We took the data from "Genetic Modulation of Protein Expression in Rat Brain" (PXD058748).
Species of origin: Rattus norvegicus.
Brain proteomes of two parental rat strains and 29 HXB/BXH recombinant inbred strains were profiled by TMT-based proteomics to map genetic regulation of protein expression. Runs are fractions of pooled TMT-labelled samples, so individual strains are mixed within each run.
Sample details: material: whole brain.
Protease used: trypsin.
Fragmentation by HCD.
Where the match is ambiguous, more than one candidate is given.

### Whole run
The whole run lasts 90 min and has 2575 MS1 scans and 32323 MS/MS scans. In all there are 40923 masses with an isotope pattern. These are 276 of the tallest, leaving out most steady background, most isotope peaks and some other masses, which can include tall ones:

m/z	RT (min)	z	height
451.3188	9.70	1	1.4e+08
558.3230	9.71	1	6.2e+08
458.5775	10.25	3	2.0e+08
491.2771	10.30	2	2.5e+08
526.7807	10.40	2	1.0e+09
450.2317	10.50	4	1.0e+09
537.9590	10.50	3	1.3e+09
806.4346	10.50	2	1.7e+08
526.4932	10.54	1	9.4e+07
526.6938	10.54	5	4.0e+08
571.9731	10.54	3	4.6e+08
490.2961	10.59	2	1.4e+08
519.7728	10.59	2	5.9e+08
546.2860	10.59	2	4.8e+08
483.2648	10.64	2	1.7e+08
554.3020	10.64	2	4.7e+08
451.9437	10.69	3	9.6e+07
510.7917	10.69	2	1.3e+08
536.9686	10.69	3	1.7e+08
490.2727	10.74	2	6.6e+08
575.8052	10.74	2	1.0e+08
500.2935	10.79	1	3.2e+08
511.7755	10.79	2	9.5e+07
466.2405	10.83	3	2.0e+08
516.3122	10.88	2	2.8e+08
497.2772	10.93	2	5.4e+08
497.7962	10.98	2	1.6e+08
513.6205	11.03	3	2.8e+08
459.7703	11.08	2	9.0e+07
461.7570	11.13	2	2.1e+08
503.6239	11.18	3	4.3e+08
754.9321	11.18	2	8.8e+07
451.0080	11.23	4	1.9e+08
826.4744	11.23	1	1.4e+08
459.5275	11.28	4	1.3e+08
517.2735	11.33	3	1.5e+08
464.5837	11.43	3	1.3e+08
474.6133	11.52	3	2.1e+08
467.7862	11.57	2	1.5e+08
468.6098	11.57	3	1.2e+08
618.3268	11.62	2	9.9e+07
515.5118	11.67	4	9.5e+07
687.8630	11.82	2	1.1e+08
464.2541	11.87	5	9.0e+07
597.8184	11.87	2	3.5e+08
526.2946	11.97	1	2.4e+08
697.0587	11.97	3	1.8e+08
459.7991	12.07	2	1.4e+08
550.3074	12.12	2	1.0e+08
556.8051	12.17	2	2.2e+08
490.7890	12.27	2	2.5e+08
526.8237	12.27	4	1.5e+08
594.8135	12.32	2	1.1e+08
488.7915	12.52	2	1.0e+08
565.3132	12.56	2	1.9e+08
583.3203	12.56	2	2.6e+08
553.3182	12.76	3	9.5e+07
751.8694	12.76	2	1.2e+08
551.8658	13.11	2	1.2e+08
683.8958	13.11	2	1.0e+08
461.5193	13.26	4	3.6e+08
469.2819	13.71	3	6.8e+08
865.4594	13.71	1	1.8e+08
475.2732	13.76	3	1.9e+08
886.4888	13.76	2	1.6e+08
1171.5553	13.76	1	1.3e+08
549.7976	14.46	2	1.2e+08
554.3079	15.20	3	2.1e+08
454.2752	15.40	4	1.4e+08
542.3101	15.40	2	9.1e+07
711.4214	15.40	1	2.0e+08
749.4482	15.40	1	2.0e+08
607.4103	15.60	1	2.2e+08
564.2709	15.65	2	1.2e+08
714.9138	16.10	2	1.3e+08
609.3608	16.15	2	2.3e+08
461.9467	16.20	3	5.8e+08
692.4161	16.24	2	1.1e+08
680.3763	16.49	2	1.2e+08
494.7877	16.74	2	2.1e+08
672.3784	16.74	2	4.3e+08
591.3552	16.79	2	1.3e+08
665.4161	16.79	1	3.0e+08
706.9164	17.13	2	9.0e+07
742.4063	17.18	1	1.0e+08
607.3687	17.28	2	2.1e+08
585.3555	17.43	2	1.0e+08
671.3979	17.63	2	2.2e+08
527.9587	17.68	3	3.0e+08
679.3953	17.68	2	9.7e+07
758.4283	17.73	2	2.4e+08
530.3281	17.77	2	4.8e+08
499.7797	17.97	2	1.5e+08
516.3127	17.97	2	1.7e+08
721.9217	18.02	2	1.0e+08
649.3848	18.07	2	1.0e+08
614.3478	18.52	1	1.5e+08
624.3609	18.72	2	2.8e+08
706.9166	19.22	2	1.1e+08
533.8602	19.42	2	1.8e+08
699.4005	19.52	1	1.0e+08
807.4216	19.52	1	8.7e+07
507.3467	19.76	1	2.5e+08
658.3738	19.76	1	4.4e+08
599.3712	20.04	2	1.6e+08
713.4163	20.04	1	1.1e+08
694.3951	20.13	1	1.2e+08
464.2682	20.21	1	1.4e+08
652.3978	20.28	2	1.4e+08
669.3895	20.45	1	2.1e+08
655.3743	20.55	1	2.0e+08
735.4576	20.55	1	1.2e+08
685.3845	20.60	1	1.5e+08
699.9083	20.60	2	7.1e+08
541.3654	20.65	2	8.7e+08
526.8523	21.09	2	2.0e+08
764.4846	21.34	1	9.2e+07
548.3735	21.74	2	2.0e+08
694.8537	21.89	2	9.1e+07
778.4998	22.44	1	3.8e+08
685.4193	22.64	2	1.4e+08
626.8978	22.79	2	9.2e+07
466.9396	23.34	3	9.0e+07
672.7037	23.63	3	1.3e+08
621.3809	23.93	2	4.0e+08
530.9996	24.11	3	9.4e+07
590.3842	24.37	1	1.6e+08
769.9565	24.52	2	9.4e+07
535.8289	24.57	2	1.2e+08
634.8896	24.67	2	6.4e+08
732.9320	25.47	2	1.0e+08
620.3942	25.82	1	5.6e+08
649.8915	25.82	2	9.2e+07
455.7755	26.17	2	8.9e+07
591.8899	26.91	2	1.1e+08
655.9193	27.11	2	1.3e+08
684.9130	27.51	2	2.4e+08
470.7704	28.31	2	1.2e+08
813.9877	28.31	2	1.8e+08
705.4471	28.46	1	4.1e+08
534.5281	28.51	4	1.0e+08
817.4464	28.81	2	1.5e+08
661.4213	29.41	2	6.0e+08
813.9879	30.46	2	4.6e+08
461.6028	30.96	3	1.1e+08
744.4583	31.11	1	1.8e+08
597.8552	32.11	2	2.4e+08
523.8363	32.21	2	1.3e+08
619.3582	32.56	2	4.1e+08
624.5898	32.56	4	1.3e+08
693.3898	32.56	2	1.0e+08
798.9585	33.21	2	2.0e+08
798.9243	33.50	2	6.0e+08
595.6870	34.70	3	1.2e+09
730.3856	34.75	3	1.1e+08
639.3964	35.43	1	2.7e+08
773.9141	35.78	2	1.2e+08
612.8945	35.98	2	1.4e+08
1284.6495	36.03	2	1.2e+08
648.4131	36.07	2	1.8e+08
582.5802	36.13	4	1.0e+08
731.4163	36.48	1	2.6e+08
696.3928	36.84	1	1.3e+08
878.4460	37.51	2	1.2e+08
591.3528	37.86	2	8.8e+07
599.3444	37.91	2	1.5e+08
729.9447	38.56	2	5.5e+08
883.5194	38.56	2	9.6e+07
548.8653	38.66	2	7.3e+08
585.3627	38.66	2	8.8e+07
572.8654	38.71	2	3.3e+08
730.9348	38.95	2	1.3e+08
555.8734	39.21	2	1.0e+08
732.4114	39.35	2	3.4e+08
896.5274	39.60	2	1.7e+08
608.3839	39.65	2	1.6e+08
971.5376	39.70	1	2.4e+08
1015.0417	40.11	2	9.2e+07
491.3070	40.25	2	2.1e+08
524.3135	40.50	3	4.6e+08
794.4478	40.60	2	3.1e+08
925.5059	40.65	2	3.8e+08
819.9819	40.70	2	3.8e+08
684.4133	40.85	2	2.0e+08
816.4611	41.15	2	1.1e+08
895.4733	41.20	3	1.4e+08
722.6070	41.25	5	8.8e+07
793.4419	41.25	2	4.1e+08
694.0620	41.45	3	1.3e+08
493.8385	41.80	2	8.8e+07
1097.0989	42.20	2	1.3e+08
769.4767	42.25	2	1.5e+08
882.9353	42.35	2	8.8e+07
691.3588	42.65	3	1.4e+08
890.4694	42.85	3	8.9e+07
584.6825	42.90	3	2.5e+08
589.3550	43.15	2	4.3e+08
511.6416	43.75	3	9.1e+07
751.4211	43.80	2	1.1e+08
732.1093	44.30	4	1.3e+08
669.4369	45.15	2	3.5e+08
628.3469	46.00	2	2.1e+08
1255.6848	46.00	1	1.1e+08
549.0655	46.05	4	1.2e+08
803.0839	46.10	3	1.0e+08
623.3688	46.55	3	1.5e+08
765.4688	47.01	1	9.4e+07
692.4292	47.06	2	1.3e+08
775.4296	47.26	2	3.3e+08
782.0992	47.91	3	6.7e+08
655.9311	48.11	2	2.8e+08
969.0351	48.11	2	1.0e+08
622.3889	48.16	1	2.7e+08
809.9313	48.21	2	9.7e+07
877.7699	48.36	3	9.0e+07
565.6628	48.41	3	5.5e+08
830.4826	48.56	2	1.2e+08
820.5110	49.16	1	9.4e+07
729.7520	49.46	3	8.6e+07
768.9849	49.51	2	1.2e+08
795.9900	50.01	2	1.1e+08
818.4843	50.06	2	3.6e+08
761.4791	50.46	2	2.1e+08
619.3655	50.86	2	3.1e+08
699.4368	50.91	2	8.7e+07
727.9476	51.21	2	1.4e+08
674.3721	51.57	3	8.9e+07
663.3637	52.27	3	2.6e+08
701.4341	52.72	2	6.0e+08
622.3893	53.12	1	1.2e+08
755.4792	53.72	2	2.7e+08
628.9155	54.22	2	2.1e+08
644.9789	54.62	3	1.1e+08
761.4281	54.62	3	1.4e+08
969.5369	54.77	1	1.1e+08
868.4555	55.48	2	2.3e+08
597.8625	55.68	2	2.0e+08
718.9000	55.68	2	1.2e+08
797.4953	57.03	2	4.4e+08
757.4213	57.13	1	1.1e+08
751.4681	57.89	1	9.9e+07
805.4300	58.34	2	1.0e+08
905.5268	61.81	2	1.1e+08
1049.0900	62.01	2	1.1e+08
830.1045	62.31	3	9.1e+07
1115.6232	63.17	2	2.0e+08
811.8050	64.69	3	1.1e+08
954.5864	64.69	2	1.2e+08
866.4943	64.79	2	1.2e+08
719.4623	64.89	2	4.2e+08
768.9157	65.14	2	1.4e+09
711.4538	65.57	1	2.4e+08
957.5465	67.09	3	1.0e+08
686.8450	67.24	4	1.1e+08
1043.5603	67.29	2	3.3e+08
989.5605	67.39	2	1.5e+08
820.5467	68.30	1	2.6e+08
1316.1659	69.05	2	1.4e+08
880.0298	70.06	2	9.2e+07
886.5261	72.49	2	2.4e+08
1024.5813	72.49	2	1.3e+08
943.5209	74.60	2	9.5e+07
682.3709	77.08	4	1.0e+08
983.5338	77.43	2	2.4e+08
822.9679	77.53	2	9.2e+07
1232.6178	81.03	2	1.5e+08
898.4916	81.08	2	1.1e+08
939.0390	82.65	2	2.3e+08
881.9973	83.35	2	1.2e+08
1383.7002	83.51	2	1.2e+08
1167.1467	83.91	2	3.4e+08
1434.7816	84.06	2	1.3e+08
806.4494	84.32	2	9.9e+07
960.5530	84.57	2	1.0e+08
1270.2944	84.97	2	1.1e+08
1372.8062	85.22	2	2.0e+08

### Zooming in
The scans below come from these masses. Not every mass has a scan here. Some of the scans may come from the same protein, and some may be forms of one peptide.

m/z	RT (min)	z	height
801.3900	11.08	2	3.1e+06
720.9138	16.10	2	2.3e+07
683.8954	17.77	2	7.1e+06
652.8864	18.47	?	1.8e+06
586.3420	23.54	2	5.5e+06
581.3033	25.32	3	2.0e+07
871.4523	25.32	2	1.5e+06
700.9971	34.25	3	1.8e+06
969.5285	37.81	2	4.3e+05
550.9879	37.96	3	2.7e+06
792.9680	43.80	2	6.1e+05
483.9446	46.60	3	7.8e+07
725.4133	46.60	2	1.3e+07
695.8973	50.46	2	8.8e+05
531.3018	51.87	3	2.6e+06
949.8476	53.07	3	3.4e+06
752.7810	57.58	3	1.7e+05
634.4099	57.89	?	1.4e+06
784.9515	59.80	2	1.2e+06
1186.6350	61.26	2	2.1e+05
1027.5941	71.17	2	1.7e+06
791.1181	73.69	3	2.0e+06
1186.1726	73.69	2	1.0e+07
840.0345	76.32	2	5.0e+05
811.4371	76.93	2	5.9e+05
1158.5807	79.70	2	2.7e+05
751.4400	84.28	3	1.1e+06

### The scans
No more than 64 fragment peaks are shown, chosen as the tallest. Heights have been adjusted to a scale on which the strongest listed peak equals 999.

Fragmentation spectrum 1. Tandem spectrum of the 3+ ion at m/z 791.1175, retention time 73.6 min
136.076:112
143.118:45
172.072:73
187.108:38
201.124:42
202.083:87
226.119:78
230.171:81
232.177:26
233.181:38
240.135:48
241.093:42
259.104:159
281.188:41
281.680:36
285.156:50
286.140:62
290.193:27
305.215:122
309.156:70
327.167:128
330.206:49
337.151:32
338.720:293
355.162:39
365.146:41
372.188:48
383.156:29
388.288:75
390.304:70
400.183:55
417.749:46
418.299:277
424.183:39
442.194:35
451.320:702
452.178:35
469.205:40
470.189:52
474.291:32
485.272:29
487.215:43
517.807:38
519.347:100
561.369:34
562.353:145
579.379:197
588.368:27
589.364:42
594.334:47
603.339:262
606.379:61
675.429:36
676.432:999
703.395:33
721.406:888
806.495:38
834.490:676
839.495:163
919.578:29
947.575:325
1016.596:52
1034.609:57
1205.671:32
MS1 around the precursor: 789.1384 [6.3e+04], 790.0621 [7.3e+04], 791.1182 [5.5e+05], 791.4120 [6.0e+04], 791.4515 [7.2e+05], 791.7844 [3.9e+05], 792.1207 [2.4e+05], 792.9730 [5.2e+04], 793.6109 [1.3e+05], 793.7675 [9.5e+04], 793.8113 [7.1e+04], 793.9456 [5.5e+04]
Potential peptides:
* [TMTpro]-ITSDLLSNGIDVYPQK[TMTpro], high, 99%
From: Septin-9 (Septin9, Q9QZR6)
Peak assignments:
- immonium Y, 136.076
- int(NG), 172.072
- int(LS), 201.124
- int(SN), 202.083
- int(PQ), 226.119
- int(SNG-H2O), 241.093
- int(SNG), 259.104
- y2-NH3^2, 281.680
- int(NGI), 285.156
- int(GID), 286.140
- y2^2, 290.193
- whole tag, 305.215
- y3-NH3^2, 330.206
- y3^2, 338.720
- int(LSNG), 372.188
- a1, 390.304
- int(NGID), 400.183
- b1, 418.299
- y1, 451.320
- b2, 519.347
- y2-H2O, 561.369
- y2-NH3, 562.353
- y2, 579.379
- b3-H2O, 588.368
- b3, 606.379
- y3, 676.432
- b4-H2O, 703.395
- b4, 721.406
- a5, 806.495
- b5, 834.490
- y4, 839.495
- a6, 919.578
- b6, 947.575
- b7-H2O, 1016.596
- b7, 1034.609
- b9, 1205.671

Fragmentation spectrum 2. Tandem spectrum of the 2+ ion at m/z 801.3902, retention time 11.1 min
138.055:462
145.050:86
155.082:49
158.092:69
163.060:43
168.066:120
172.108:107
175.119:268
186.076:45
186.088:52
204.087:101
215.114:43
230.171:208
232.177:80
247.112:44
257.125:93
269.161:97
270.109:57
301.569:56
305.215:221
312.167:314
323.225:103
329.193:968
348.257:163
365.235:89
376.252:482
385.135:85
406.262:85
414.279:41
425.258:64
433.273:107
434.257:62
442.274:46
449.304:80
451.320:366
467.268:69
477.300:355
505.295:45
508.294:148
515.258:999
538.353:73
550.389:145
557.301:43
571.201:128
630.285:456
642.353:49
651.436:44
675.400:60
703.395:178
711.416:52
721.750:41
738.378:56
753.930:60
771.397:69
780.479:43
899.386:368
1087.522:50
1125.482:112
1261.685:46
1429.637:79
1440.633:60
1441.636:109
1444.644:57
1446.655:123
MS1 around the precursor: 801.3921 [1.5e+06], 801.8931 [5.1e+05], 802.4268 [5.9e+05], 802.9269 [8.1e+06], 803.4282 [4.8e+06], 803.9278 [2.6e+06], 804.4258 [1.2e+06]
Potential peptides:
* [TMTpro]-ATPEPGDDGEPGR, high, 99%
From: Rho guanine nucleotide exchange factor 1 (Arhgef1, A0A0G2JU01)
Peak assignments:
- int(PG), 155.082
- y1-NH3, 158.092
- y1, 175.119
- y2-NH3, 215.114
- int(PGD), 270.109
- whole tag, 305.215
- y3-NH3, 312.167
- y3, 329.193
- a1, 348.257
- b1, 376.252
- int(PGDD), 385.135
- a2, 449.304
- b2, 477.300
- y5, 515.258
- int(PGDDGE), 571.201
- y6, 630.285
- a4, 675.400
- b4, 703.395
- y9, 899.386
- b8, 1087.522
- y11, 1125.482

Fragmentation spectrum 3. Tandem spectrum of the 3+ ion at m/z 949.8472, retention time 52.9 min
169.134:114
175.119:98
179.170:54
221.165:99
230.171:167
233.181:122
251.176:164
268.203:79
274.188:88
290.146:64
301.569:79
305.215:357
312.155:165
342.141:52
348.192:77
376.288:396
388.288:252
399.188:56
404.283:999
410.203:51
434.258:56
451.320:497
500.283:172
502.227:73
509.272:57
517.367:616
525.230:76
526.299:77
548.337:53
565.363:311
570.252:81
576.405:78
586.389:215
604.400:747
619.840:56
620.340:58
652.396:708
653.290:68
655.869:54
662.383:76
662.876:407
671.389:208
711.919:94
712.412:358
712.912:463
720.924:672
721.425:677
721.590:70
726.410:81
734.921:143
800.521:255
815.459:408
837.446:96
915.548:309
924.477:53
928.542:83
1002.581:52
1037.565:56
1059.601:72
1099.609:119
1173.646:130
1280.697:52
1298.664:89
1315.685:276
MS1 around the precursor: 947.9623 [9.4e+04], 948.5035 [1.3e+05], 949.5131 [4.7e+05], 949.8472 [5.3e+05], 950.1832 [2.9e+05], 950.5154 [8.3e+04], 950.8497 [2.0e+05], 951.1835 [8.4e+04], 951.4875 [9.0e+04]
Potential peptides:
* [TMTpro]-VLSPVDSGNM[Oxidation]LVSEGNLYSNK[TMTpro], fairly high, 90%
From: Spectrin beta chain (LOC314251, A6HCB4)
Peak assignments:
- whole tag, 305.215
- int(PVD), 312.155
- a1, 376.288
- int(SPVD), 399.188
- b1, 404.283
- y1, 451.320
- b2, 517.367
- y2-NH3, 548.337
- y2, 565.363
- int(PVDSGN), 570.252
- a3, 576.405
- b3-H2O, 586.389
- b3, 604.400
- y3, 652.396
- b5, 800.521
- y4, 815.459
- b6, 915.548
- y5, 928.542
- b7, 1002.581
- b8, 1059.601
- y7, 1099.609
- b9, 1173.646
- y9-NH3, 1298.664
- y9, 1315.685

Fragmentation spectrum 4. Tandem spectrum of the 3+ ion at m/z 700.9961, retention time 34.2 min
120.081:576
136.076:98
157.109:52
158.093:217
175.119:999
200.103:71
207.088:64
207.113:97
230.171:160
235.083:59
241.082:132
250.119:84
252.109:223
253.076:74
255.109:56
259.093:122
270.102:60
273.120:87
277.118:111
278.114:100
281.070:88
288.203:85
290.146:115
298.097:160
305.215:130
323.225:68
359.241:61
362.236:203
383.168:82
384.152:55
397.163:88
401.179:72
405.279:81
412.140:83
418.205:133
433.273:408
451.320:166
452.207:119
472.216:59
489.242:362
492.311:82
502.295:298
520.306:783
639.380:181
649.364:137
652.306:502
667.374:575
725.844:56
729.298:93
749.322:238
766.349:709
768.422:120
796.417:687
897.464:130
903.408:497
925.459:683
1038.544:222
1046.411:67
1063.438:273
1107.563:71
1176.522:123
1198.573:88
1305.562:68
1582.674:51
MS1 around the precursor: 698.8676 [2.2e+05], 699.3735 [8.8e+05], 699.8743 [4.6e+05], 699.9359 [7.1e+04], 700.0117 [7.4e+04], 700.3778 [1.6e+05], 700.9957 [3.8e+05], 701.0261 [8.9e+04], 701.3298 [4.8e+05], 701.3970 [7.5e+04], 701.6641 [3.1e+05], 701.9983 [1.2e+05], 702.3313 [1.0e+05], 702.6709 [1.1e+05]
Potential peptides:
* [TMTpro]-GASFEELC[Carbamidomethyl]HNYAQDR, high, 99%
From: Unconventional myosin-XVIIIa (Myo18a, D3ZFD0)
Peak assignments:
- immonium F, 120.081
- immonium Y, 136.076
- y1-H2O, 157.109
- y1-NH3, 158.093
- y1, 175.119
- int(AQ), 200.103
- int(EE-H2O), 241.082
- int(NY-CO), 250.119
- int(HN), 252.109
- int(EE), 259.093
- int(C[Carbamidomethyl]H-CO), 270.102
- y2-NH3, 273.120
- int(FE), 277.118
- int(NY), 278.114
- y2, 290.146
- int(C[Carbamidomethyl]H), 298.097
- whole tag, 305.215
- b1, 362.236
- y3-NH3, 401.179
- a2, 405.279
- int(C[Carbamidomethyl]HN), 412.140
- y3, 418.205
- b2, 433.273
- y7^2, 452.207
- y4-NH3, 472.216
- y4, 489.242
- a3, 492.311
- b3-H2O, 502.295
- b3, 520.306
- a4, 639.380
- b4-H2O, 649.364
- y5, 652.306
- b4, 667.374
- y6-NH3, 749.322
- y6, 766.349
- a5, 768.422
- b5, 796.417
- a6, 897.464
- y7, 903.408
- b6, 925.459
- b7, 1038.544
- y8-NH3, 1046.411
- y8, 1063.438
- y9, 1176.522
- b8, 1198.573
- y10, 1305.562

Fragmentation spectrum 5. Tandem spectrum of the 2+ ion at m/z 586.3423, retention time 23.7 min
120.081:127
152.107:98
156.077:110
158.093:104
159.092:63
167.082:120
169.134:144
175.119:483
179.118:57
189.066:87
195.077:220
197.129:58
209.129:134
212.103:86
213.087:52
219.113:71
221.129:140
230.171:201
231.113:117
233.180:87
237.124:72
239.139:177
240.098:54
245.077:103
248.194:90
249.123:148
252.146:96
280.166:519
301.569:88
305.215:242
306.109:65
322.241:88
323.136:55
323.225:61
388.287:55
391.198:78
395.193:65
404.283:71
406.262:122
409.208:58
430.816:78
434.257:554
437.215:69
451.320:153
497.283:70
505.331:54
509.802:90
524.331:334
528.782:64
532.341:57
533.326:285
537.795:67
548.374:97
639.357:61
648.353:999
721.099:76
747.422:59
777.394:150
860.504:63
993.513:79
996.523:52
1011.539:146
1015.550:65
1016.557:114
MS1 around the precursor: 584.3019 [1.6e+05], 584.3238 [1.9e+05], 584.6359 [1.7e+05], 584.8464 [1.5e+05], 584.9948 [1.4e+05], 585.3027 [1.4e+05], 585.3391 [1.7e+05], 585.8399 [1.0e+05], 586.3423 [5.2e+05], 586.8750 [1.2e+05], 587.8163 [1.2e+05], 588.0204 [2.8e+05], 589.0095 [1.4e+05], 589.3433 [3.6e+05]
Potential peptides:
* [TMTpro]-VEDVLHR, fairly high, 95%
From: Spectrin beta chain (LOC314251, A6HCB4)
Peak assignments:
- y1-NH3, 158.093
- y1, 175.119
- whole tag, 305.215
- b1, 404.283
- a2, 505.331
- y4, 524.331
- b2, 533.326
- y5, 639.357
- b3, 648.353
- b4, 747.422
- b5, 860.504

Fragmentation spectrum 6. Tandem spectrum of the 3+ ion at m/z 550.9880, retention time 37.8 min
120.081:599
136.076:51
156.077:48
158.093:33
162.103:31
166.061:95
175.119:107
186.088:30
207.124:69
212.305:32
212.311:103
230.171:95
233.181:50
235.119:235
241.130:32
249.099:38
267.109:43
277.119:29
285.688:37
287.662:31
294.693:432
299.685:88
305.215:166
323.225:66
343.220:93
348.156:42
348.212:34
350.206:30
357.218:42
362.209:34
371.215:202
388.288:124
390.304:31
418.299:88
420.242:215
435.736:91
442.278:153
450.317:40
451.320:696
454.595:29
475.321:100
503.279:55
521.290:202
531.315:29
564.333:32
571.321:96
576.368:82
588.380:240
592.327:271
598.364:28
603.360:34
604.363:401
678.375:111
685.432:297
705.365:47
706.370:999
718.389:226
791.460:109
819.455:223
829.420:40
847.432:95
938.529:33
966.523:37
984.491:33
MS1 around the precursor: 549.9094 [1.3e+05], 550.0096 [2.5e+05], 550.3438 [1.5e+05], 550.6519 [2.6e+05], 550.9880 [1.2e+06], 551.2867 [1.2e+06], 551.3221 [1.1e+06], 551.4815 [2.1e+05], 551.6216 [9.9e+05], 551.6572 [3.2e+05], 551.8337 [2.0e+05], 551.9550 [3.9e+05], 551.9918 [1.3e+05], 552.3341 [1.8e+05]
Potential peptides:
* [TMTpro]-DTANLFPHK[TMTpro], high, 99%
From: Ceruloplasmin (Cp, P13635)
Peak assignments:
- immonium F, 120.081
- int(AN-CO), 158.093
- int(AN), 186.088
- int(PH-CO), 207.124
- int(PH), 235.119
- y2^2, 294.693
- whole tag, 305.215
- y3^2, 343.220
- b1, 420.242
- y1, 451.320
- b2-H2O, 503.279
- b2, 521.290
- a3, 564.333
- y2, 588.380
- b3, 592.327
- a4, 678.375
- y3, 685.432
- b4, 706.370
- a5, 791.460
- b5, 819.455
- a6, 938.529
- b6, 966.523

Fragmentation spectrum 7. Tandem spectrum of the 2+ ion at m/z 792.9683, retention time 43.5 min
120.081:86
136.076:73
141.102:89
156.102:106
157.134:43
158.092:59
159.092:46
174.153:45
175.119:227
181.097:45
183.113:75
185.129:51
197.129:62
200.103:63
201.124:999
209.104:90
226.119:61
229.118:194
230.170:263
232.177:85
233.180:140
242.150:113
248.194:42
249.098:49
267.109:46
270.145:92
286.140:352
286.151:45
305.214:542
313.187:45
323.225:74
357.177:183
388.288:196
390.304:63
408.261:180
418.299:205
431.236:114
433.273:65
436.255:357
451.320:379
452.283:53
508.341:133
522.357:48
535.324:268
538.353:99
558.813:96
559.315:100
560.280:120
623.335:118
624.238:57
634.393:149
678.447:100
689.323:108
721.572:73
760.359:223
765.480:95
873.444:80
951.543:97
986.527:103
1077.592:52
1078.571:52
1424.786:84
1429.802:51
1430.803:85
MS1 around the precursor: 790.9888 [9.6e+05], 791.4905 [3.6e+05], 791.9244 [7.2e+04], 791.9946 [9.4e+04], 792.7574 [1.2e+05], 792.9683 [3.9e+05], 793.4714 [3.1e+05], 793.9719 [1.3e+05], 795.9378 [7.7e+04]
Potential peptides:
* [TMTpro]-MVVGESGLGK[TMTpro], high, 99%
From: Septin-7 (Septin7, Q9WVC0) (or a close relative)
Peak assignments:
- int(VGE), 286.140
- whole tag, 305.214
- a1, 408.261
- b1, 436.255
- y1, 451.320
- y2, 508.341
- b2, 535.324
- b3, 634.393
- y4, 678.447
- y5, 765.480
- y7, 951.543
- b8, 1077.592

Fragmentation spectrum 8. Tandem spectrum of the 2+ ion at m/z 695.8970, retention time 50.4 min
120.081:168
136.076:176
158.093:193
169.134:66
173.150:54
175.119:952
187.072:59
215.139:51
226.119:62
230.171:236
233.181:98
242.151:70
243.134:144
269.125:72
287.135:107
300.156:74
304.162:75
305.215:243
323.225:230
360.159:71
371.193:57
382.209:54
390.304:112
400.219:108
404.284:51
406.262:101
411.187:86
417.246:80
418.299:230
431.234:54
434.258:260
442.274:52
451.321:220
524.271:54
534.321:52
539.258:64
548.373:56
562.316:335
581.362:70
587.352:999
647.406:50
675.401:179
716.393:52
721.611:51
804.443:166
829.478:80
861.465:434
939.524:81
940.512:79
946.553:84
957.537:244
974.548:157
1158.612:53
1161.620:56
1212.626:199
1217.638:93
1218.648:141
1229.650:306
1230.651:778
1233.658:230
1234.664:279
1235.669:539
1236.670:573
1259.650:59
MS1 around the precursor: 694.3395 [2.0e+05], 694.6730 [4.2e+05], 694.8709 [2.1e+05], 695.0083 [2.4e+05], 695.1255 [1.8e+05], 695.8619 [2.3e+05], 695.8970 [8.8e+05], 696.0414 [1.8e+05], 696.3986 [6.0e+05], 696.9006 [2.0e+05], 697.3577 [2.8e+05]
Potential peptides:
* [TMTpro]-EQLEGLLER, high, 99%
From: Pre-mRNA-splicing factor ATP-dependent RNA helicase DHX16 (Dhx16, A0A9K3Y7B8)
Peak assignments:
- y1-NH3, 158.093
- y1, 175.119
- int(EG), 187.072
- int(LE-CO), 215.139
- int(QL), 242.151
- int(LE), 243.134
- y2-NH3, 287.135
- int(LEG), 300.156
- y2, 304.162
- whole tag, 305.215
- int(QLE), 371.193
- y3-NH3, 400.219
- a1, 406.262
- y3, 417.246
- b1, 434.258
- a2, 534.321
- b2, 562.316
- y5, 587.352
- a3, 647.406
- b3, 675.401
- y6, 716.393
- b4, 804.443
- y7, 829.478
- b5, 861.465
- y8-H2O, 939.524
- y8-NH3, 940.512
- a6, 946.553
- y8, 957.537
- b6, 974.548

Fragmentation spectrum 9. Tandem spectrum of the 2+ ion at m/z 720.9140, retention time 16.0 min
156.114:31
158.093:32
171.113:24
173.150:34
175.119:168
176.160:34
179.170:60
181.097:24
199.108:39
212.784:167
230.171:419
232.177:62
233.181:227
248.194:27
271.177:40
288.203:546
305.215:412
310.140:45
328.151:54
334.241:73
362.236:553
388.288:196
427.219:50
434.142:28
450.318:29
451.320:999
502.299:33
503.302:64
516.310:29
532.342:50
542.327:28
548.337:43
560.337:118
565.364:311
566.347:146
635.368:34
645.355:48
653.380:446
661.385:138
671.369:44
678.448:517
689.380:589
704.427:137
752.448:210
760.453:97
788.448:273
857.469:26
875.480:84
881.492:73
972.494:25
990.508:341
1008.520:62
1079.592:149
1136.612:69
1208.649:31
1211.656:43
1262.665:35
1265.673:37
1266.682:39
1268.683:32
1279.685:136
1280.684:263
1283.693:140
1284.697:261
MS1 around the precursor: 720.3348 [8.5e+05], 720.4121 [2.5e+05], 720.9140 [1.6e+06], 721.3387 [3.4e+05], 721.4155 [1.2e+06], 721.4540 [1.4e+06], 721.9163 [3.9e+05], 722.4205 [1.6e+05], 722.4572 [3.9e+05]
Potential peptides:
* [TMTpro]-GPTEVSDK[TMTpro], high, 99%
From: UPF0729 protein C18orf32 homolog (B1WC88)
Peak assignments:
- int(PT-CO), 171.113
- int(PT-H2O), 181.097
- int(PT), 199.108
- whole tag, 305.215
- int(PTE-H2O), 310.140
- int(PTE), 328.151
- a1, 334.241
- b1, 362.236
- int(PTEV), 427.219
- y1, 451.320
- a3, 532.342
- b3-H2O, 542.327
- y2-H2O, 548.337
- b3, 560.337
- y2, 566.347
- y3-H2O, 635.368
- y3, 653.380
- a4, 661.385
- b4-H2O, 671.369
- b4, 689.380
- y4, 752.448
- a5, 760.453
- b5, 788.448
- b6-H2O, 857.469
- b6, 875.480
- y5, 881.492
- b7-H2O, 972.494
- b7, 990.508
- y7, 1079.592

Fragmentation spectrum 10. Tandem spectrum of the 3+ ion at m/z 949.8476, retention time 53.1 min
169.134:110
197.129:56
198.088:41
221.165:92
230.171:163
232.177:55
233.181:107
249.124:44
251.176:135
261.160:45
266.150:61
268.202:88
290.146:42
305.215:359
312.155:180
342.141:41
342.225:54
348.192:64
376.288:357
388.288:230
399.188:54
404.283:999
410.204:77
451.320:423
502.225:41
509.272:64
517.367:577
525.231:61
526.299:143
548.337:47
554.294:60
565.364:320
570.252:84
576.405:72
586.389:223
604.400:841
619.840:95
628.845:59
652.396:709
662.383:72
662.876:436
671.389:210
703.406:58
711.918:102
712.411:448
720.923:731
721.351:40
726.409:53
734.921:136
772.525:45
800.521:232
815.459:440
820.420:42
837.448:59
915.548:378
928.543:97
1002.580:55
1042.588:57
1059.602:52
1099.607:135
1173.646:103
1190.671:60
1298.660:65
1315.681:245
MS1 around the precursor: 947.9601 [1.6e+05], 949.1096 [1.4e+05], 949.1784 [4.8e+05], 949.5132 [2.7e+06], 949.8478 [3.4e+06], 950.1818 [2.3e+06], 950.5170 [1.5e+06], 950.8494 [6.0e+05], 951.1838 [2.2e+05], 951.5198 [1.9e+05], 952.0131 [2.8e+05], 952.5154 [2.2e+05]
Same precursor as scan 3 and at about the same time. Recurring here: that scan's b9, y1, y2, y3, y4, y5, y7 and y9.
Potential peptides:
* [TMTpro]-VLSPVDSGNM[Oxidation]LVSEGNLYSNK[TMTpro], fairly high, 90%
From: Spectrin beta chain (LOC314251, A6HCB4)
Peak assignments:
- int(PV-CO), 169.134
- int(PV), 197.129
- whole tag, 305.215
- int(PVD), 312.155
- a1, 376.288
- int(SPVD), 399.188
- b1, 404.283
- y1, 451.320
- b2, 517.367
- y2-NH3, 548.337
- y2, 565.364
- int(PVDSGN), 570.252
- a3, 576.405
- b3-H2O, 586.389
- b3, 604.400
- y3, 652.396
- a5, 772.525
- b5, 800.521
- y4, 815.459
- b6, 915.548
- y5, 928.543
- b7, 1002.580
- y6, 1042.588
- b8, 1059.602
- y7, 1099.607
- b9, 1173.646
- y9-NH3, 1298.660
- y9, 1315.681

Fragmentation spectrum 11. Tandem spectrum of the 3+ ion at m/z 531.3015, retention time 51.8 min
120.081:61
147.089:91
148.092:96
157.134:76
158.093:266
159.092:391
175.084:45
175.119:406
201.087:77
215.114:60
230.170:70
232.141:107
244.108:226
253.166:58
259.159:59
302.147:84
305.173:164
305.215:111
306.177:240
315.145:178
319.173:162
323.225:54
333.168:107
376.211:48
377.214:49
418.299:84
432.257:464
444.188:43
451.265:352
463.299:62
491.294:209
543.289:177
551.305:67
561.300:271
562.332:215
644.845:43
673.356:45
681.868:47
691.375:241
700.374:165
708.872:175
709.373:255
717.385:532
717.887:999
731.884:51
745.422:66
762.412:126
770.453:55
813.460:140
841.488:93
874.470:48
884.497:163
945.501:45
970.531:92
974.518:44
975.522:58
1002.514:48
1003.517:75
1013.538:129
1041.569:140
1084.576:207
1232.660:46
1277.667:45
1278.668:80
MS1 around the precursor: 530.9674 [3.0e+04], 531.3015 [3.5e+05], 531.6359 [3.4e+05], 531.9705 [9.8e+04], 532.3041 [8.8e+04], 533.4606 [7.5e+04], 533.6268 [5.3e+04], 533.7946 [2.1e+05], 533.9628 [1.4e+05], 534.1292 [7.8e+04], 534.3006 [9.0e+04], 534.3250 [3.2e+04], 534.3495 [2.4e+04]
Potential peptides:
* [TMTpro]-WAEALREISGR, high, 99%
From: V-type proton ATPase catalytic subunit A (Atp6v1a, A0A1W2Q641)
Peak assignments:
- y1-NH3, 158.093
- immonium W, 159.092
- y1, 175.119
- int(AE), 201.087
- y2-NH3, 215.114
- y2, 232.141
- y3-NH3, 302.147
- whole tag, 305.215
- y3, 319.173
- y4, 432.257
- y8^2, 451.265
- a1, 463.299
- b1, 491.294
- y5-H2O, 543.289
- y10^2, 551.305
- y5, 561.300
- b2, 562.332
- b3, 691.375
- y6-NH3, 700.374
- b4, 762.412
- y7-NH3, 813.460
- y8-NH3, 884.497
- y9-NH3, 1013.538
- y10-NH3, 1084.576

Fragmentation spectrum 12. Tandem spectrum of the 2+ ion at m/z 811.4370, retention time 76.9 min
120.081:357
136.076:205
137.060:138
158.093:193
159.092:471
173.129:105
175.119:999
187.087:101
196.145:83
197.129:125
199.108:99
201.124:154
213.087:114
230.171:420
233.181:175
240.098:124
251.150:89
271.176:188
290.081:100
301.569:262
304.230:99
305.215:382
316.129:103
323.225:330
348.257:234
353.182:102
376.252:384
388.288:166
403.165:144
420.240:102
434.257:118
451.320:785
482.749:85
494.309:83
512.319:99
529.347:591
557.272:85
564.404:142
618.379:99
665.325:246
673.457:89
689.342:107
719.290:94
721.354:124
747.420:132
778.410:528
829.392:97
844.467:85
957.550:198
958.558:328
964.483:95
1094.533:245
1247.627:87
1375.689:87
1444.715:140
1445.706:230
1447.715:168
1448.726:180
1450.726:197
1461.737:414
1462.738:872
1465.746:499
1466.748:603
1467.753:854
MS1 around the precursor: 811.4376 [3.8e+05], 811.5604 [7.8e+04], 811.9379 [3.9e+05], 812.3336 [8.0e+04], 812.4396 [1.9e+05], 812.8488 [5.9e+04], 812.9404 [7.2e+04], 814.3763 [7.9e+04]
Potential peptides:
* [TMTpro]-AC[Carbamidomethyl]ELWEQILR, high, 99%
From: Tetratricopeptide repeat protein 38 (Ttc38, D4ACL2)
Peak assignments:
- y1-NH3, 158.093
- immonium W, 159.092
- y1, 175.119
- y2-NH3, 271.176
- whole tag, 305.215
- a1, 348.257
- b1, 376.252
- int(C[Carbamidomethyl]EL), 403.165
- y4-NH3, 512.319
- y4, 529.347
- int(LWEQ), 557.272
- b3, 665.325
- b4, 778.410
- y6, 844.467
- y7, 957.550
- b5, 964.483

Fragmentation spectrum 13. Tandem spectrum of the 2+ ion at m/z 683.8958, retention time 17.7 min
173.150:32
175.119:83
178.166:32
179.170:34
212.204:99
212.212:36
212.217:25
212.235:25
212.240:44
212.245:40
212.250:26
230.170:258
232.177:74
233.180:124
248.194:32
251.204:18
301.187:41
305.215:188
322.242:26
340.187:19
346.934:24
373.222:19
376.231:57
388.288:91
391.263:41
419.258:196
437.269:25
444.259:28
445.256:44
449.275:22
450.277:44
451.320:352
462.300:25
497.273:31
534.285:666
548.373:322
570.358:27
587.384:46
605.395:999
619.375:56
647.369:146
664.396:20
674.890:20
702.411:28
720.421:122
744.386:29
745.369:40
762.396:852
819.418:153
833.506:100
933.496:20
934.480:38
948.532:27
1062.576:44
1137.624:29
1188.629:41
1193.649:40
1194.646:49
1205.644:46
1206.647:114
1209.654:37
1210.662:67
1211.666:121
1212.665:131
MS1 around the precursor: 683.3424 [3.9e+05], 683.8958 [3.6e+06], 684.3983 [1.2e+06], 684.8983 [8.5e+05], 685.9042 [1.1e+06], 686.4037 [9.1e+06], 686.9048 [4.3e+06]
Potential peptides:
* [TMTpro]-NDLDGPK[TMTpro], high, 99%
From: CD99 antigen-like protein 2 (Cd99l2, Q8R1R5)
Peak assignments:
- whole tag, 305.215
- a1, 391.263
- b1, 419.258
- y1, 451.320
- b2, 534.285
- y2, 548.373
- y3-H2O, 587.384
- y3, 605.395
- a3, 619.375
- b3, 647.369
- precursor-H2O^2, 674.890
- y4-H2O, 702.411
- y4, 720.421
- b4-H2O, 744.386
- b4-NH3, 745.369
- b4, 762.396
- b5, 819.418
- y5, 833.506
- y6, 948.532

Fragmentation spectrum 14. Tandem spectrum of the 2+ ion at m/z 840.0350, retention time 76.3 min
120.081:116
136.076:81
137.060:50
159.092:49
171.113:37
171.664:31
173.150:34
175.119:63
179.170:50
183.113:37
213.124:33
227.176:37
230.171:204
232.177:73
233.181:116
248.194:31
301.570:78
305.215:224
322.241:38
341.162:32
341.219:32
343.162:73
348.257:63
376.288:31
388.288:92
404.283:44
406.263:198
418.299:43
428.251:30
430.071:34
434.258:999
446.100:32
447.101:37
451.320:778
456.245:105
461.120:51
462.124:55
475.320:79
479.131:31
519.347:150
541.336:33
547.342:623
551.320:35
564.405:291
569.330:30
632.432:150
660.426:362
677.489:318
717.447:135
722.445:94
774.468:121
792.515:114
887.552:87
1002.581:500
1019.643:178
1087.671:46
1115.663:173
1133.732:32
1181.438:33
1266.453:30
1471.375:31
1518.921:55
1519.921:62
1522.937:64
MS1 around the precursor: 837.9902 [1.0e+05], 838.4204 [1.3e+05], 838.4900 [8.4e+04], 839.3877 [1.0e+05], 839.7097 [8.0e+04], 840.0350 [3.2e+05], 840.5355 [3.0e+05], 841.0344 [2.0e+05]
Potential peptides:
* [TMTpro]-ELLNIDLIK[TMTpro], high, 99%
From: Similar to NOL1R protein Williams-Beuren syndrome critical region protein 20, isoform CRA_b (RGD1310137, A6JDC2)
Peak assignments:
- int(LL), 227.176
- whole tag, 305.215
- int(LLN), 341.219
- int(NID), 343.162
- a1, 406.263
- b1, 434.258
- y1, 451.320
- int(LNID), 456.245
- a2, 519.347
- b2, 547.342
- y2, 564.405
- a3, 632.432
- b3, 660.426
- y3, 677.489
- b4, 774.468
- y4, 792.515
- b5, 887.552
- b6, 1002.581
- y6, 1019.643
- a7, 1087.671
- b7, 1115.663

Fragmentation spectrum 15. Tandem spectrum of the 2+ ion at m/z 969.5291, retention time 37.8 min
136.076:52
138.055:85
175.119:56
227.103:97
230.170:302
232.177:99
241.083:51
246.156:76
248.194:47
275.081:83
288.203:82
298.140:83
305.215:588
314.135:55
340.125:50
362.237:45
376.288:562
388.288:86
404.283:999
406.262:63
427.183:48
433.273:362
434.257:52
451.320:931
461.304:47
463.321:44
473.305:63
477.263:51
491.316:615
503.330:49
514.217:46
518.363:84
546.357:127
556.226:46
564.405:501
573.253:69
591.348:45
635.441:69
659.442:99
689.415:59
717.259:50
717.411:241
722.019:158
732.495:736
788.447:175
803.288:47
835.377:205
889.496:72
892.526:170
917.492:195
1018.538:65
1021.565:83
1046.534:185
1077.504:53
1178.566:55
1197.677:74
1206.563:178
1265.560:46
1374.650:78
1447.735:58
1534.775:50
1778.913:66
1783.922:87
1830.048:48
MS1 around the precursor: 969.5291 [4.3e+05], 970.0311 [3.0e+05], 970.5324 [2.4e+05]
Potential peptides:
* [TMTpro]-VSPEAEEC[Carbamidomethyl]PALK[TMTpro], high, 99%
From: WW and C2 domain containing 1 (Wwc1, A0ABK0L144)
Peak assignments:
- int(PE), 227.103
- int(PEA), 298.140
- whole tag, 305.215
- int(SPE), 314.135
- a1, 376.288
- b1, 404.283
- int(PEAE), 427.183
- y1, 451.320
- a2, 463.321
- b2-H2O, 473.305
- b2, 491.316
- int(PEAEE), 556.226
- y2, 564.405
- y3, 635.441
- a4, 689.415
- b4, 717.411
- y4, 732.495
- b5, 788.447
- a6, 889.496
- y5, 892.526
- b6, 917.492
- a7, 1018.538
- y6, 1021.565
- b7, 1046.534
- a8, 1178.566
- b8, 1206.563
- b10, 1374.650
- y10, 1447.735
- y11, 1534.775

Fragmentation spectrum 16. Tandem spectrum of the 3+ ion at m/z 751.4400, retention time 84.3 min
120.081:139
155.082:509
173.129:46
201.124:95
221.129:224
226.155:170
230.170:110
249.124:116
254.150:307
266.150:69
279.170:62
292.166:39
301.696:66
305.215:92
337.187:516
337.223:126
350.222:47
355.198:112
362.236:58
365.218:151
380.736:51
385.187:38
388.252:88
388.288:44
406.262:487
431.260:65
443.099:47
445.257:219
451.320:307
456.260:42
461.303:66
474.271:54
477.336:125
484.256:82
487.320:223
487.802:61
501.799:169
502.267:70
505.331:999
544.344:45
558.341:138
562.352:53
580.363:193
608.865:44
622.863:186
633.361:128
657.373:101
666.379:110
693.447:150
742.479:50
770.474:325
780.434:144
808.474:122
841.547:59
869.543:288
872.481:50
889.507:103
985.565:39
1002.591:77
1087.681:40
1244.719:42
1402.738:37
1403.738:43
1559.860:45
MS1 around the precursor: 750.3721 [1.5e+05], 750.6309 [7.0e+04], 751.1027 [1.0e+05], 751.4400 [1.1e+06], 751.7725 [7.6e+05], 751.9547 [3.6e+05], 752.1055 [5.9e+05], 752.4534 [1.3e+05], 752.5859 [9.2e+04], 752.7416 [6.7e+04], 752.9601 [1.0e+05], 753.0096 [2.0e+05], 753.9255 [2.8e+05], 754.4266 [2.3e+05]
Potential peptides:
* [TMTpro]-RAVEELLESLDLEK[TMTpro], high, 99%
From: Unconventional myosin-XVIIIa (Myo18a, D3ZFD0)
Peak assignments:
- whole tag, 305.215
- b4^2, 380.736
- b5^2, 445.257
- y1, 451.320
- b6^2, 501.799
- b7^2, 558.341
- y2-H2O, 562.352
- y2, 580.363
- b8^2, 622.863
- b9-H2O^2, 657.373
- b9^2, 666.379
- y3, 693.447
- b11^2, 780.434
- y4, 808.474
- b5-NH3, 872.481
- b5, 889.507
- b6-NH3, 985.565
- b6, 1002.591
- b8, 1244.719
- b11, 1559.860

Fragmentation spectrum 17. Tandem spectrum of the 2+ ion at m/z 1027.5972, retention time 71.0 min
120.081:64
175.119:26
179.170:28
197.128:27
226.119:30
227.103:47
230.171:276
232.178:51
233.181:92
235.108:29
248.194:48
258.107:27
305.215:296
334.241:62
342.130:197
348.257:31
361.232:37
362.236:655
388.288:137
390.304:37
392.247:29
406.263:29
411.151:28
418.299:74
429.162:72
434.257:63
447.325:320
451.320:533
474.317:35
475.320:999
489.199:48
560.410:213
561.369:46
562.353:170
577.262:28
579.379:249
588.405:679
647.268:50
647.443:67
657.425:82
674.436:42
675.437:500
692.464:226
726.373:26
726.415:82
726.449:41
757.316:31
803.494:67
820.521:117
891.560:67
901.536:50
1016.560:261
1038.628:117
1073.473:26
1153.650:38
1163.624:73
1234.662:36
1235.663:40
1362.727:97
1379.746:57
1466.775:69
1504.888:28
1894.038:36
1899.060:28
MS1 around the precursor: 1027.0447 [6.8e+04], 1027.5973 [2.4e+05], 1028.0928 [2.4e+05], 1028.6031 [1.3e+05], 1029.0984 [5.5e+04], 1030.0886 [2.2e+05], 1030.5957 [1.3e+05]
Potential peptides:
* [TMTpro]-GLISPEDFAQLQK[TMTpro], high, 99%
From: Diacylglycerol kinase alpha (Dgka, P51556)
Peak assignments:
- immonium F, 120.081
- int(PE), 227.103
- whole tag, 305.215
- a1, 334.241
- int(PED), 342.130
- b1, 362.236
- int(SPED), 429.162
- a2, 447.325
- y1, 451.320
- b2, 475.320
- int(PEDF), 489.199
- a3, 560.410
- y2-H2O, 561.369
- y2-NH3, 562.353
- y2, 579.379
- b3, 588.405
- a4, 647.443
- b4-H2O, 657.425
- b4, 675.437
- y3, 692.464
- y4-NH3, 803.494
- y4, 820.521
- y5, 891.560
- b6, 901.536
- b7, 1016.560
- y6, 1038.628
- y7, 1153.650
- b8, 1163.624
- b9, 1234.662
- b9 iso1, 1235.663
- b10, 1362.727
- y9, 1379.746
- y10, 1466.775

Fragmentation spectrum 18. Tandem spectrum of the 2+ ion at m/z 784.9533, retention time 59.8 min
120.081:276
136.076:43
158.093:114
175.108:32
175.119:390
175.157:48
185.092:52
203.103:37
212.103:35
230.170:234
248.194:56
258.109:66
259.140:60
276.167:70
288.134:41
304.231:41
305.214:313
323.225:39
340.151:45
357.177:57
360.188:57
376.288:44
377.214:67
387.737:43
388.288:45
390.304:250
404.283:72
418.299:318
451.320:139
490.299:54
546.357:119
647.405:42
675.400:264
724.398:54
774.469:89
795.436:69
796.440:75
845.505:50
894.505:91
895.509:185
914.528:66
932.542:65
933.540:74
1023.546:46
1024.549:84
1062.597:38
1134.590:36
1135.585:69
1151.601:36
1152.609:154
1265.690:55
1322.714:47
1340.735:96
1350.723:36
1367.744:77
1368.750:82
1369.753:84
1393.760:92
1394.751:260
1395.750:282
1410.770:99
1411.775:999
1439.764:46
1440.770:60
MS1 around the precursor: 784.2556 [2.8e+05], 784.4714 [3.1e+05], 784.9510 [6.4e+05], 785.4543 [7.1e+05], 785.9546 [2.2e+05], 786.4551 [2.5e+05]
Potential peptides:
* [TMTpro]-LQEVASFITTR, high, 99%
From: Thiamine-triphosphatase (Thtpa, Q8CGV7)
Peak assignments:
- immonium F, 120.081
- y1-NH3, 158.093
- y1, 175.119
- y2-NH3, 259.140
- y2, 276.167
- whole tag, 305.214
- int(QEV), 357.177
- y3-NH3, 360.188
- y3, 377.214
- a1, 390.304
- b1, 418.299
- y4, 490.299
- b2, 546.357
- a3, 647.405
- b3, 675.400
- y6, 724.398
- b4, 774.469
- y7, 795.436
- b5, 845.505
- y8, 894.505
- b6-H2O, 914.528
- b6, 932.542
- b6 iso1, 933.540
- y9, 1023.546
- y10, 1151.601

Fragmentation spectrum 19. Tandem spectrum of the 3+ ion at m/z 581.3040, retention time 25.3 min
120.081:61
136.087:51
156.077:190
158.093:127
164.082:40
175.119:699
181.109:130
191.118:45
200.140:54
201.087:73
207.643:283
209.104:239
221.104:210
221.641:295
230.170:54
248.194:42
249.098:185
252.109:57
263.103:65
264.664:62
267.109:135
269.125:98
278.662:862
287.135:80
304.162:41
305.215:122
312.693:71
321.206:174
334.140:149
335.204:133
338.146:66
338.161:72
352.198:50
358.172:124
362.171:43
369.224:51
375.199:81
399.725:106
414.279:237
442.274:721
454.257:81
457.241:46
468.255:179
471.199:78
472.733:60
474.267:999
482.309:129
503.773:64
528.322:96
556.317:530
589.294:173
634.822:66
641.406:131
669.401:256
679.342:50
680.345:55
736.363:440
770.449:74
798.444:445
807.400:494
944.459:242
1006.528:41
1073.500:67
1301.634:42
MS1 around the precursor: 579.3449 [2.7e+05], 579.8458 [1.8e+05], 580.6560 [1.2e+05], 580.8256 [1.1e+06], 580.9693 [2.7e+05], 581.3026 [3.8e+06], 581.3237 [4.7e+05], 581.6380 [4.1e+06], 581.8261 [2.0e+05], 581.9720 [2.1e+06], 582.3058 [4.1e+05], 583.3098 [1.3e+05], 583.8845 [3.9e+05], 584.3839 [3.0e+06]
Potential peptides:
* [TMTpro]-HNLEHAFDVAER, high, 99%
From: Spectrin beta chain (LOC314251, A6HCB4)
Peak assignments:
- immonium F, 120.081
- y1-NH3, 158.093
- y1, 175.119
- int(HA-CO), 181.109
- int(AE), 201.087
- int(HA), 209.104
- b1^2, 221.641
- int(EH-H2O), 249.098
- int(FD), 263.103
- int(EH), 267.109
- b2^2, 278.662
- y2-NH3, 287.135
- y2, 304.162
- whole tag, 305.215
- int(AFD), 334.140
- b3^2, 335.204
- int(EHA), 338.146
- y3-NH3, 358.172
- int(FDV), 362.171
- y3, 375.199
- b4^2, 399.725
- a1, 414.279
- b1, 442.274
- y4-NH3, 457.241
- b5^2, 468.255
- int(HAFD), 471.199
- y8^2, 472.733
- y4, 474.267
- b6^2, 503.773
- a2, 528.322
- b2, 556.317
- y5, 589.294
- b8^2, 634.822
- a3, 641.406
- b3, 669.401
- y6, 736.363
- a4, 770.449
- b4, 798.444
- y7, 807.400
- y8, 944.459
- y9, 1073.500

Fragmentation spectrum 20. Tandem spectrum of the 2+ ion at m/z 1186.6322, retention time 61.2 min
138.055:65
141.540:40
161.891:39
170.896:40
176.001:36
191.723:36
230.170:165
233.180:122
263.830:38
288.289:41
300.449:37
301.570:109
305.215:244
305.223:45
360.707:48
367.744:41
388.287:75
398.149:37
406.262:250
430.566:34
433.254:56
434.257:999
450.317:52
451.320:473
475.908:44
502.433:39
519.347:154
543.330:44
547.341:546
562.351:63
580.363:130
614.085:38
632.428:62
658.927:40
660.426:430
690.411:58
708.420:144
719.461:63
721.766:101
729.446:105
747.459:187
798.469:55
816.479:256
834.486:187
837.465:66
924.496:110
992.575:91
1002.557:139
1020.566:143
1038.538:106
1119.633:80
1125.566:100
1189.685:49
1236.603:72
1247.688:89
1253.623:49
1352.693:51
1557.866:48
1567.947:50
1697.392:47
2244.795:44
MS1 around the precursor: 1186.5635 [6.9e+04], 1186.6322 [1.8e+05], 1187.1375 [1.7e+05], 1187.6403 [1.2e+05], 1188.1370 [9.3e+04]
Potential peptides:
* [TMTpro]-ELLSSWVQSNSEQEK[TMTpro], high, 99%
From: Inter-alpha-trypsin inhibitor heavy chain 5 (Itih5, M0RAR2)
Peak assignments:
- whole tag, 305.215
- a1, 406.262
- b1, 434.257
- y1, 451.320
- a2, 519.347
- b2, 547.341
- y2-H2O, 562.351
- y2, 580.363
- a3, 632.428
- b3, 660.426
- y3-H2O, 690.411
- y3, 708.420
- a4, 719.461
- b4-H2O, 729.446
- b4, 747.459
- b5-H2O, 816.479
- b5, 834.486
- y4, 837.465
- y5, 924.496
- a6, 992.575
- b6-H2O, 1002.557
- b6, 1020.566
- y6, 1038.538
- b7, 1119.633
- y7, 1125.566
- y8-NH3, 1236.603
- b8, 1247.688
- y8, 1253.623
- y9, 1352.693

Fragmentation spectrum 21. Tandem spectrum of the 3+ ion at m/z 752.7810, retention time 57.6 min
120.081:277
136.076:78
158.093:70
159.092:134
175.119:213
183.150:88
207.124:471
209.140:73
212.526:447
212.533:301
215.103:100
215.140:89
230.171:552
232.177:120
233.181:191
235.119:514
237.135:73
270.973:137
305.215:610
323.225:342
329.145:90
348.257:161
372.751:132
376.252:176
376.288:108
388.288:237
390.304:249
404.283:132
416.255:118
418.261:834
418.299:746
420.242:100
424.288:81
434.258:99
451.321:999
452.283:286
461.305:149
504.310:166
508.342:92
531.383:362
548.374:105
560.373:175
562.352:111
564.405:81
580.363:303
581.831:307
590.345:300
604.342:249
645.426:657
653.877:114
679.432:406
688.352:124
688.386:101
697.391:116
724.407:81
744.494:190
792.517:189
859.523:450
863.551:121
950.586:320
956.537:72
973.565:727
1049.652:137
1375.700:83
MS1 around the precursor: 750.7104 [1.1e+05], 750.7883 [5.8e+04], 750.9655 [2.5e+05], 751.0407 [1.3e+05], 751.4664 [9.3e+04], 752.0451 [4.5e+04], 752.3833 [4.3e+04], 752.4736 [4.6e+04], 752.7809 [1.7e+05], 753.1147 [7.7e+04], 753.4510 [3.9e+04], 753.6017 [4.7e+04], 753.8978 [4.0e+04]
Potential peptides:
* [TMTpro]-ILNVDNPHVSAIVEK[TMTpro], high, 99%
From: Glutamate receptor (Grik3, A6IS78)
Peak assignments:
- int(PH-CO), 207.124
- int(HV-CO), 209.140
- int(VD), 215.103
- int(PH), 235.119
- int(HV), 237.135
- whole tag, 305.215
- int(NVD), 329.145
- a1, 390.304
- b1, 418.299
- y1, 451.321
- b2, 531.383
- y2-H2O, 562.352
- y2, 580.363
- b8^2, 604.342
- b3, 645.426
- b9^2, 653.877
- y3, 679.432
- b10-H2O^2, 688.386
- b10^2, 697.391
- b4, 744.494
- y4, 792.517
- b5, 859.523
- y5, 863.551
- y6, 950.586
- b6-NH3, 956.537
- b6, 973.565
- y7, 1049.652

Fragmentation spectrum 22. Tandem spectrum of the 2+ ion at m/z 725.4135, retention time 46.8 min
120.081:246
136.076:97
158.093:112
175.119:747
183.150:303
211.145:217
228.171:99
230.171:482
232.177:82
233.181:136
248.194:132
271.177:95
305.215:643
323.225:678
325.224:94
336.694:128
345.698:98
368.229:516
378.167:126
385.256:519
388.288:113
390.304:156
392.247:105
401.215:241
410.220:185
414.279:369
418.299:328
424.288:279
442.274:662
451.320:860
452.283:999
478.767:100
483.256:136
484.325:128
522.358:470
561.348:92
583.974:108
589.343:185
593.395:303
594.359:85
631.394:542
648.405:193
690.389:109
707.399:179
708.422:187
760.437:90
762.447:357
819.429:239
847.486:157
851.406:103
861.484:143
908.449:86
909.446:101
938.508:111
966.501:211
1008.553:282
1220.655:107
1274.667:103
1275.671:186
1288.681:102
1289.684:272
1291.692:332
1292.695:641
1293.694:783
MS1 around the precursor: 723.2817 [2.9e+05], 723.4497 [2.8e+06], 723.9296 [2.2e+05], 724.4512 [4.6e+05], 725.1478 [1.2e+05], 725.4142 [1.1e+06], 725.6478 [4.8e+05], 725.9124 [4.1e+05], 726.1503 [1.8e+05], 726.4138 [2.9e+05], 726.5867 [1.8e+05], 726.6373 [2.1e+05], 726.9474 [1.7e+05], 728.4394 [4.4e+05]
Potential peptides:
* [TMTpro]-HFTEFVPLR, high, 99%
From: V-type proton ATPase catalytic subunit A (Atp6v1a, A0A1W2Q641)
Peak assignments:
- immonium F, 120.081
- y1-NH3, 158.093
- y1, 175.119
- y2-NH3, 271.177
- whole tag, 305.215
- y3-NH3, 368.229
- int(FTE), 378.167
- y3, 385.256
- b4-H2O^2, 401.215
- b4^2, 410.220
- a1, 414.279
- b1, 442.274
- y4, 484.325
- a2, 561.348
- b2, 589.343
- y5, 631.394
- b3, 690.389
- y6, 760.437
- b4, 819.429
- y7, 861.484
- a5, 938.508
- b5, 966.501
- y8, 1008.553

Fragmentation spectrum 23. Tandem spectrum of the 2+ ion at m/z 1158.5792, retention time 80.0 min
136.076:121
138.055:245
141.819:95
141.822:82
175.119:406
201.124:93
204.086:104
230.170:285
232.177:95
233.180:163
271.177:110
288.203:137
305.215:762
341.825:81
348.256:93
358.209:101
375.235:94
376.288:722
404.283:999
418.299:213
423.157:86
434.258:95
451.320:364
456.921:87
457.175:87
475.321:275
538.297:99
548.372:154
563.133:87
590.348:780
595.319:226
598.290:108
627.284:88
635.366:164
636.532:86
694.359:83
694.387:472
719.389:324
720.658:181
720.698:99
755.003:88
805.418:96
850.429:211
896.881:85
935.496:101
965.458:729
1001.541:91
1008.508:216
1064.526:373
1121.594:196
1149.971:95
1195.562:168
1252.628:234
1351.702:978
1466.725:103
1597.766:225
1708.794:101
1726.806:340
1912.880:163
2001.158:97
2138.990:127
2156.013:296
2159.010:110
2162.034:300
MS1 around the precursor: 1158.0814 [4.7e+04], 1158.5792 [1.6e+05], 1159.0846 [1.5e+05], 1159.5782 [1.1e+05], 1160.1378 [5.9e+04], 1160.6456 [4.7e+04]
Potential peptides:
* [TMTpro]-VADEMDVMLGQEVGYSIR, high, 99%
From: RNA helicase (Dhx15, D3ZD97)
Peak assignments:
- immonium Y, 136.076
- y1, 175.119
- int(SI), 201.124
- y2-NH3, 271.177
- y2, 288.203
- whole tag, 305.215
- y3-NH3, 358.209
- y3, 375.235
- a1, 376.288
- b1, 404.283
- b2, 475.321
- y4, 538.297
- b3, 590.348
- y5, 595.319
- y6, 694.387
- b4, 719.389
- y7-H2O, 805.418
- b5, 850.429
- b6, 965.458
- y9, 1008.508
- b7, 1064.526
- y10, 1121.594
- b8, 1195.562
- y11, 1252.628
- y12, 1351.702
- y13, 1466.725
- y14, 1597.766
- y15-H2O, 1708.794
- y15, 1726.806
- y17, 1912.880

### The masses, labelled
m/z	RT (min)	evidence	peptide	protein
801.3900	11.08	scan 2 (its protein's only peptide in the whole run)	[TMTpro]-ATPEPGDDGEPGR	Arhgef1 (rests on one peptide)
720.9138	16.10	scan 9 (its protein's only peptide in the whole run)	[TMTpro]-GPTEVSDK[TMTpro]	UPF0729 protein C18orf32 homolog (B1WC88) (rests on one peptide)
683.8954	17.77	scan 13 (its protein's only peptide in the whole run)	[TMTpro]-NDLDGPK[TMTpro]	Cd99l2 (rests on one peptide)
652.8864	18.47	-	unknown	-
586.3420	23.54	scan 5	[TMTpro]-VEDVLHR	Spectrin beta chain (A6HCB4)
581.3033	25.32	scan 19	[TMTpro]-HNLEHAFDVAER	Spectrin beta chain (A6HCB4)
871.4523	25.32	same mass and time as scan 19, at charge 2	[TMTpro]-HNLEHAFDVAER	Spectrin beta chain (A6HCB4)
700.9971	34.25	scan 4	[TMTpro]-GASFEELC[Carbamidomethyl]HNYAQDR	Myo18a
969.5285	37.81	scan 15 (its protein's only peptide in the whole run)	[TMTpro]-VSPEAEEC[Carbamidomethyl]PALK[TMTpro]	Wwc1 (rests on one peptide)
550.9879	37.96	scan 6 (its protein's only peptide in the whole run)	[TMTpro]-DTANLFPHK[TMTpro]	Cp (rests on one peptide)
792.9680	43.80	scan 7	[TMTpro]-MVVGESGLGK[TMTpro]	Septin7 (or a close relative)
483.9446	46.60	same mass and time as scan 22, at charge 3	[TMTpro]-HFTEFVPLR	Atp6v1a
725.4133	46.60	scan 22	[TMTpro]-HFTEFVPLR	Atp6v1a
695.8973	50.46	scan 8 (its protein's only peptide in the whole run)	[TMTpro]-EQLEGLLER	Dhx16 (rests on one peptide)
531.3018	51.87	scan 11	[TMTpro]-WAEALREISGR	Atp6v1a
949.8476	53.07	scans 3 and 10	[TMTpro]-VLSPVDSGNM[Oxidation]LVSEGNLYSNK[TMTpro]	Spectrin beta chain (A6HCB4)
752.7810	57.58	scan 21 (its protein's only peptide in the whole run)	[TMTpro]-ILNVDNPHVSAIVEK[TMTpro]	Grik3 (rests on one peptide)
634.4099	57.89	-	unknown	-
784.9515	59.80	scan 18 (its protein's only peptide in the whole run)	[TMTpro]-LQEVASFITTR	Thtpa (rests on one peptide)
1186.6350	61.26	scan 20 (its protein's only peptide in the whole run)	[TMTpro]-ELLSSWVQSNSEQEK[TMTpro]	Itih5 (rests on one peptide)
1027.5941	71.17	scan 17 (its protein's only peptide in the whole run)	[TMTpro]-GLISPEDFAQLQK[TMTpro]	Dgka (rests on one peptide)
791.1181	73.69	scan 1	[TMTpro]-ITSDLLSNGIDVYPQK[TMTpro]	Septin9
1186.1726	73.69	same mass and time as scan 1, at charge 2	[TMTpro]-ITSDLLSNGIDVYPQK[TMTpro]	Septin9
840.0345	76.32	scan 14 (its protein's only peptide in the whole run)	[TMTpro]-ELLNIDLIK[TMTpro]	Similar to NOL1R protein Williams-Beuren syndrome critical region protein 20, isoform CRA_b (A6JDC2) (rests on one peptide)
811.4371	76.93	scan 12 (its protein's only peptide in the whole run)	[TMTpro]-AC[Carbamidomethyl]ELWEQILR	Ttc38 (rests on one peptide)
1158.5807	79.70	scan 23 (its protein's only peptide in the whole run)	[TMTpro]-VADEMDVMLGQEVGYSIR	Dhx15 (rests on one peptide)
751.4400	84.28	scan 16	[TMTpro]-RAVEELLESLDLEK[TMTpro]	Myo18a

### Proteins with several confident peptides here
- Scans 3, 5, 10 and 19: 3 peptides of Spectrin beta chain (LOC314251, A6HCB4). These scans cover residues 232-243, 1224-1244 and 1544-1550 of its 2347 residues.
- Scans 4 and 16: 2 peptides of Unconventional myosin-XVIIIa (Myo18a, D3ZFD0). These scans cover residues 804-818 and 1137-1150 of its 2044 residues.
- Scans 11 and 22: 2 peptides of V-type proton ATPase catalytic subunit A (Atp6v1a, A0A1W2Q641). These scans cover residues 400-410 and 514-522 of its 663 residues.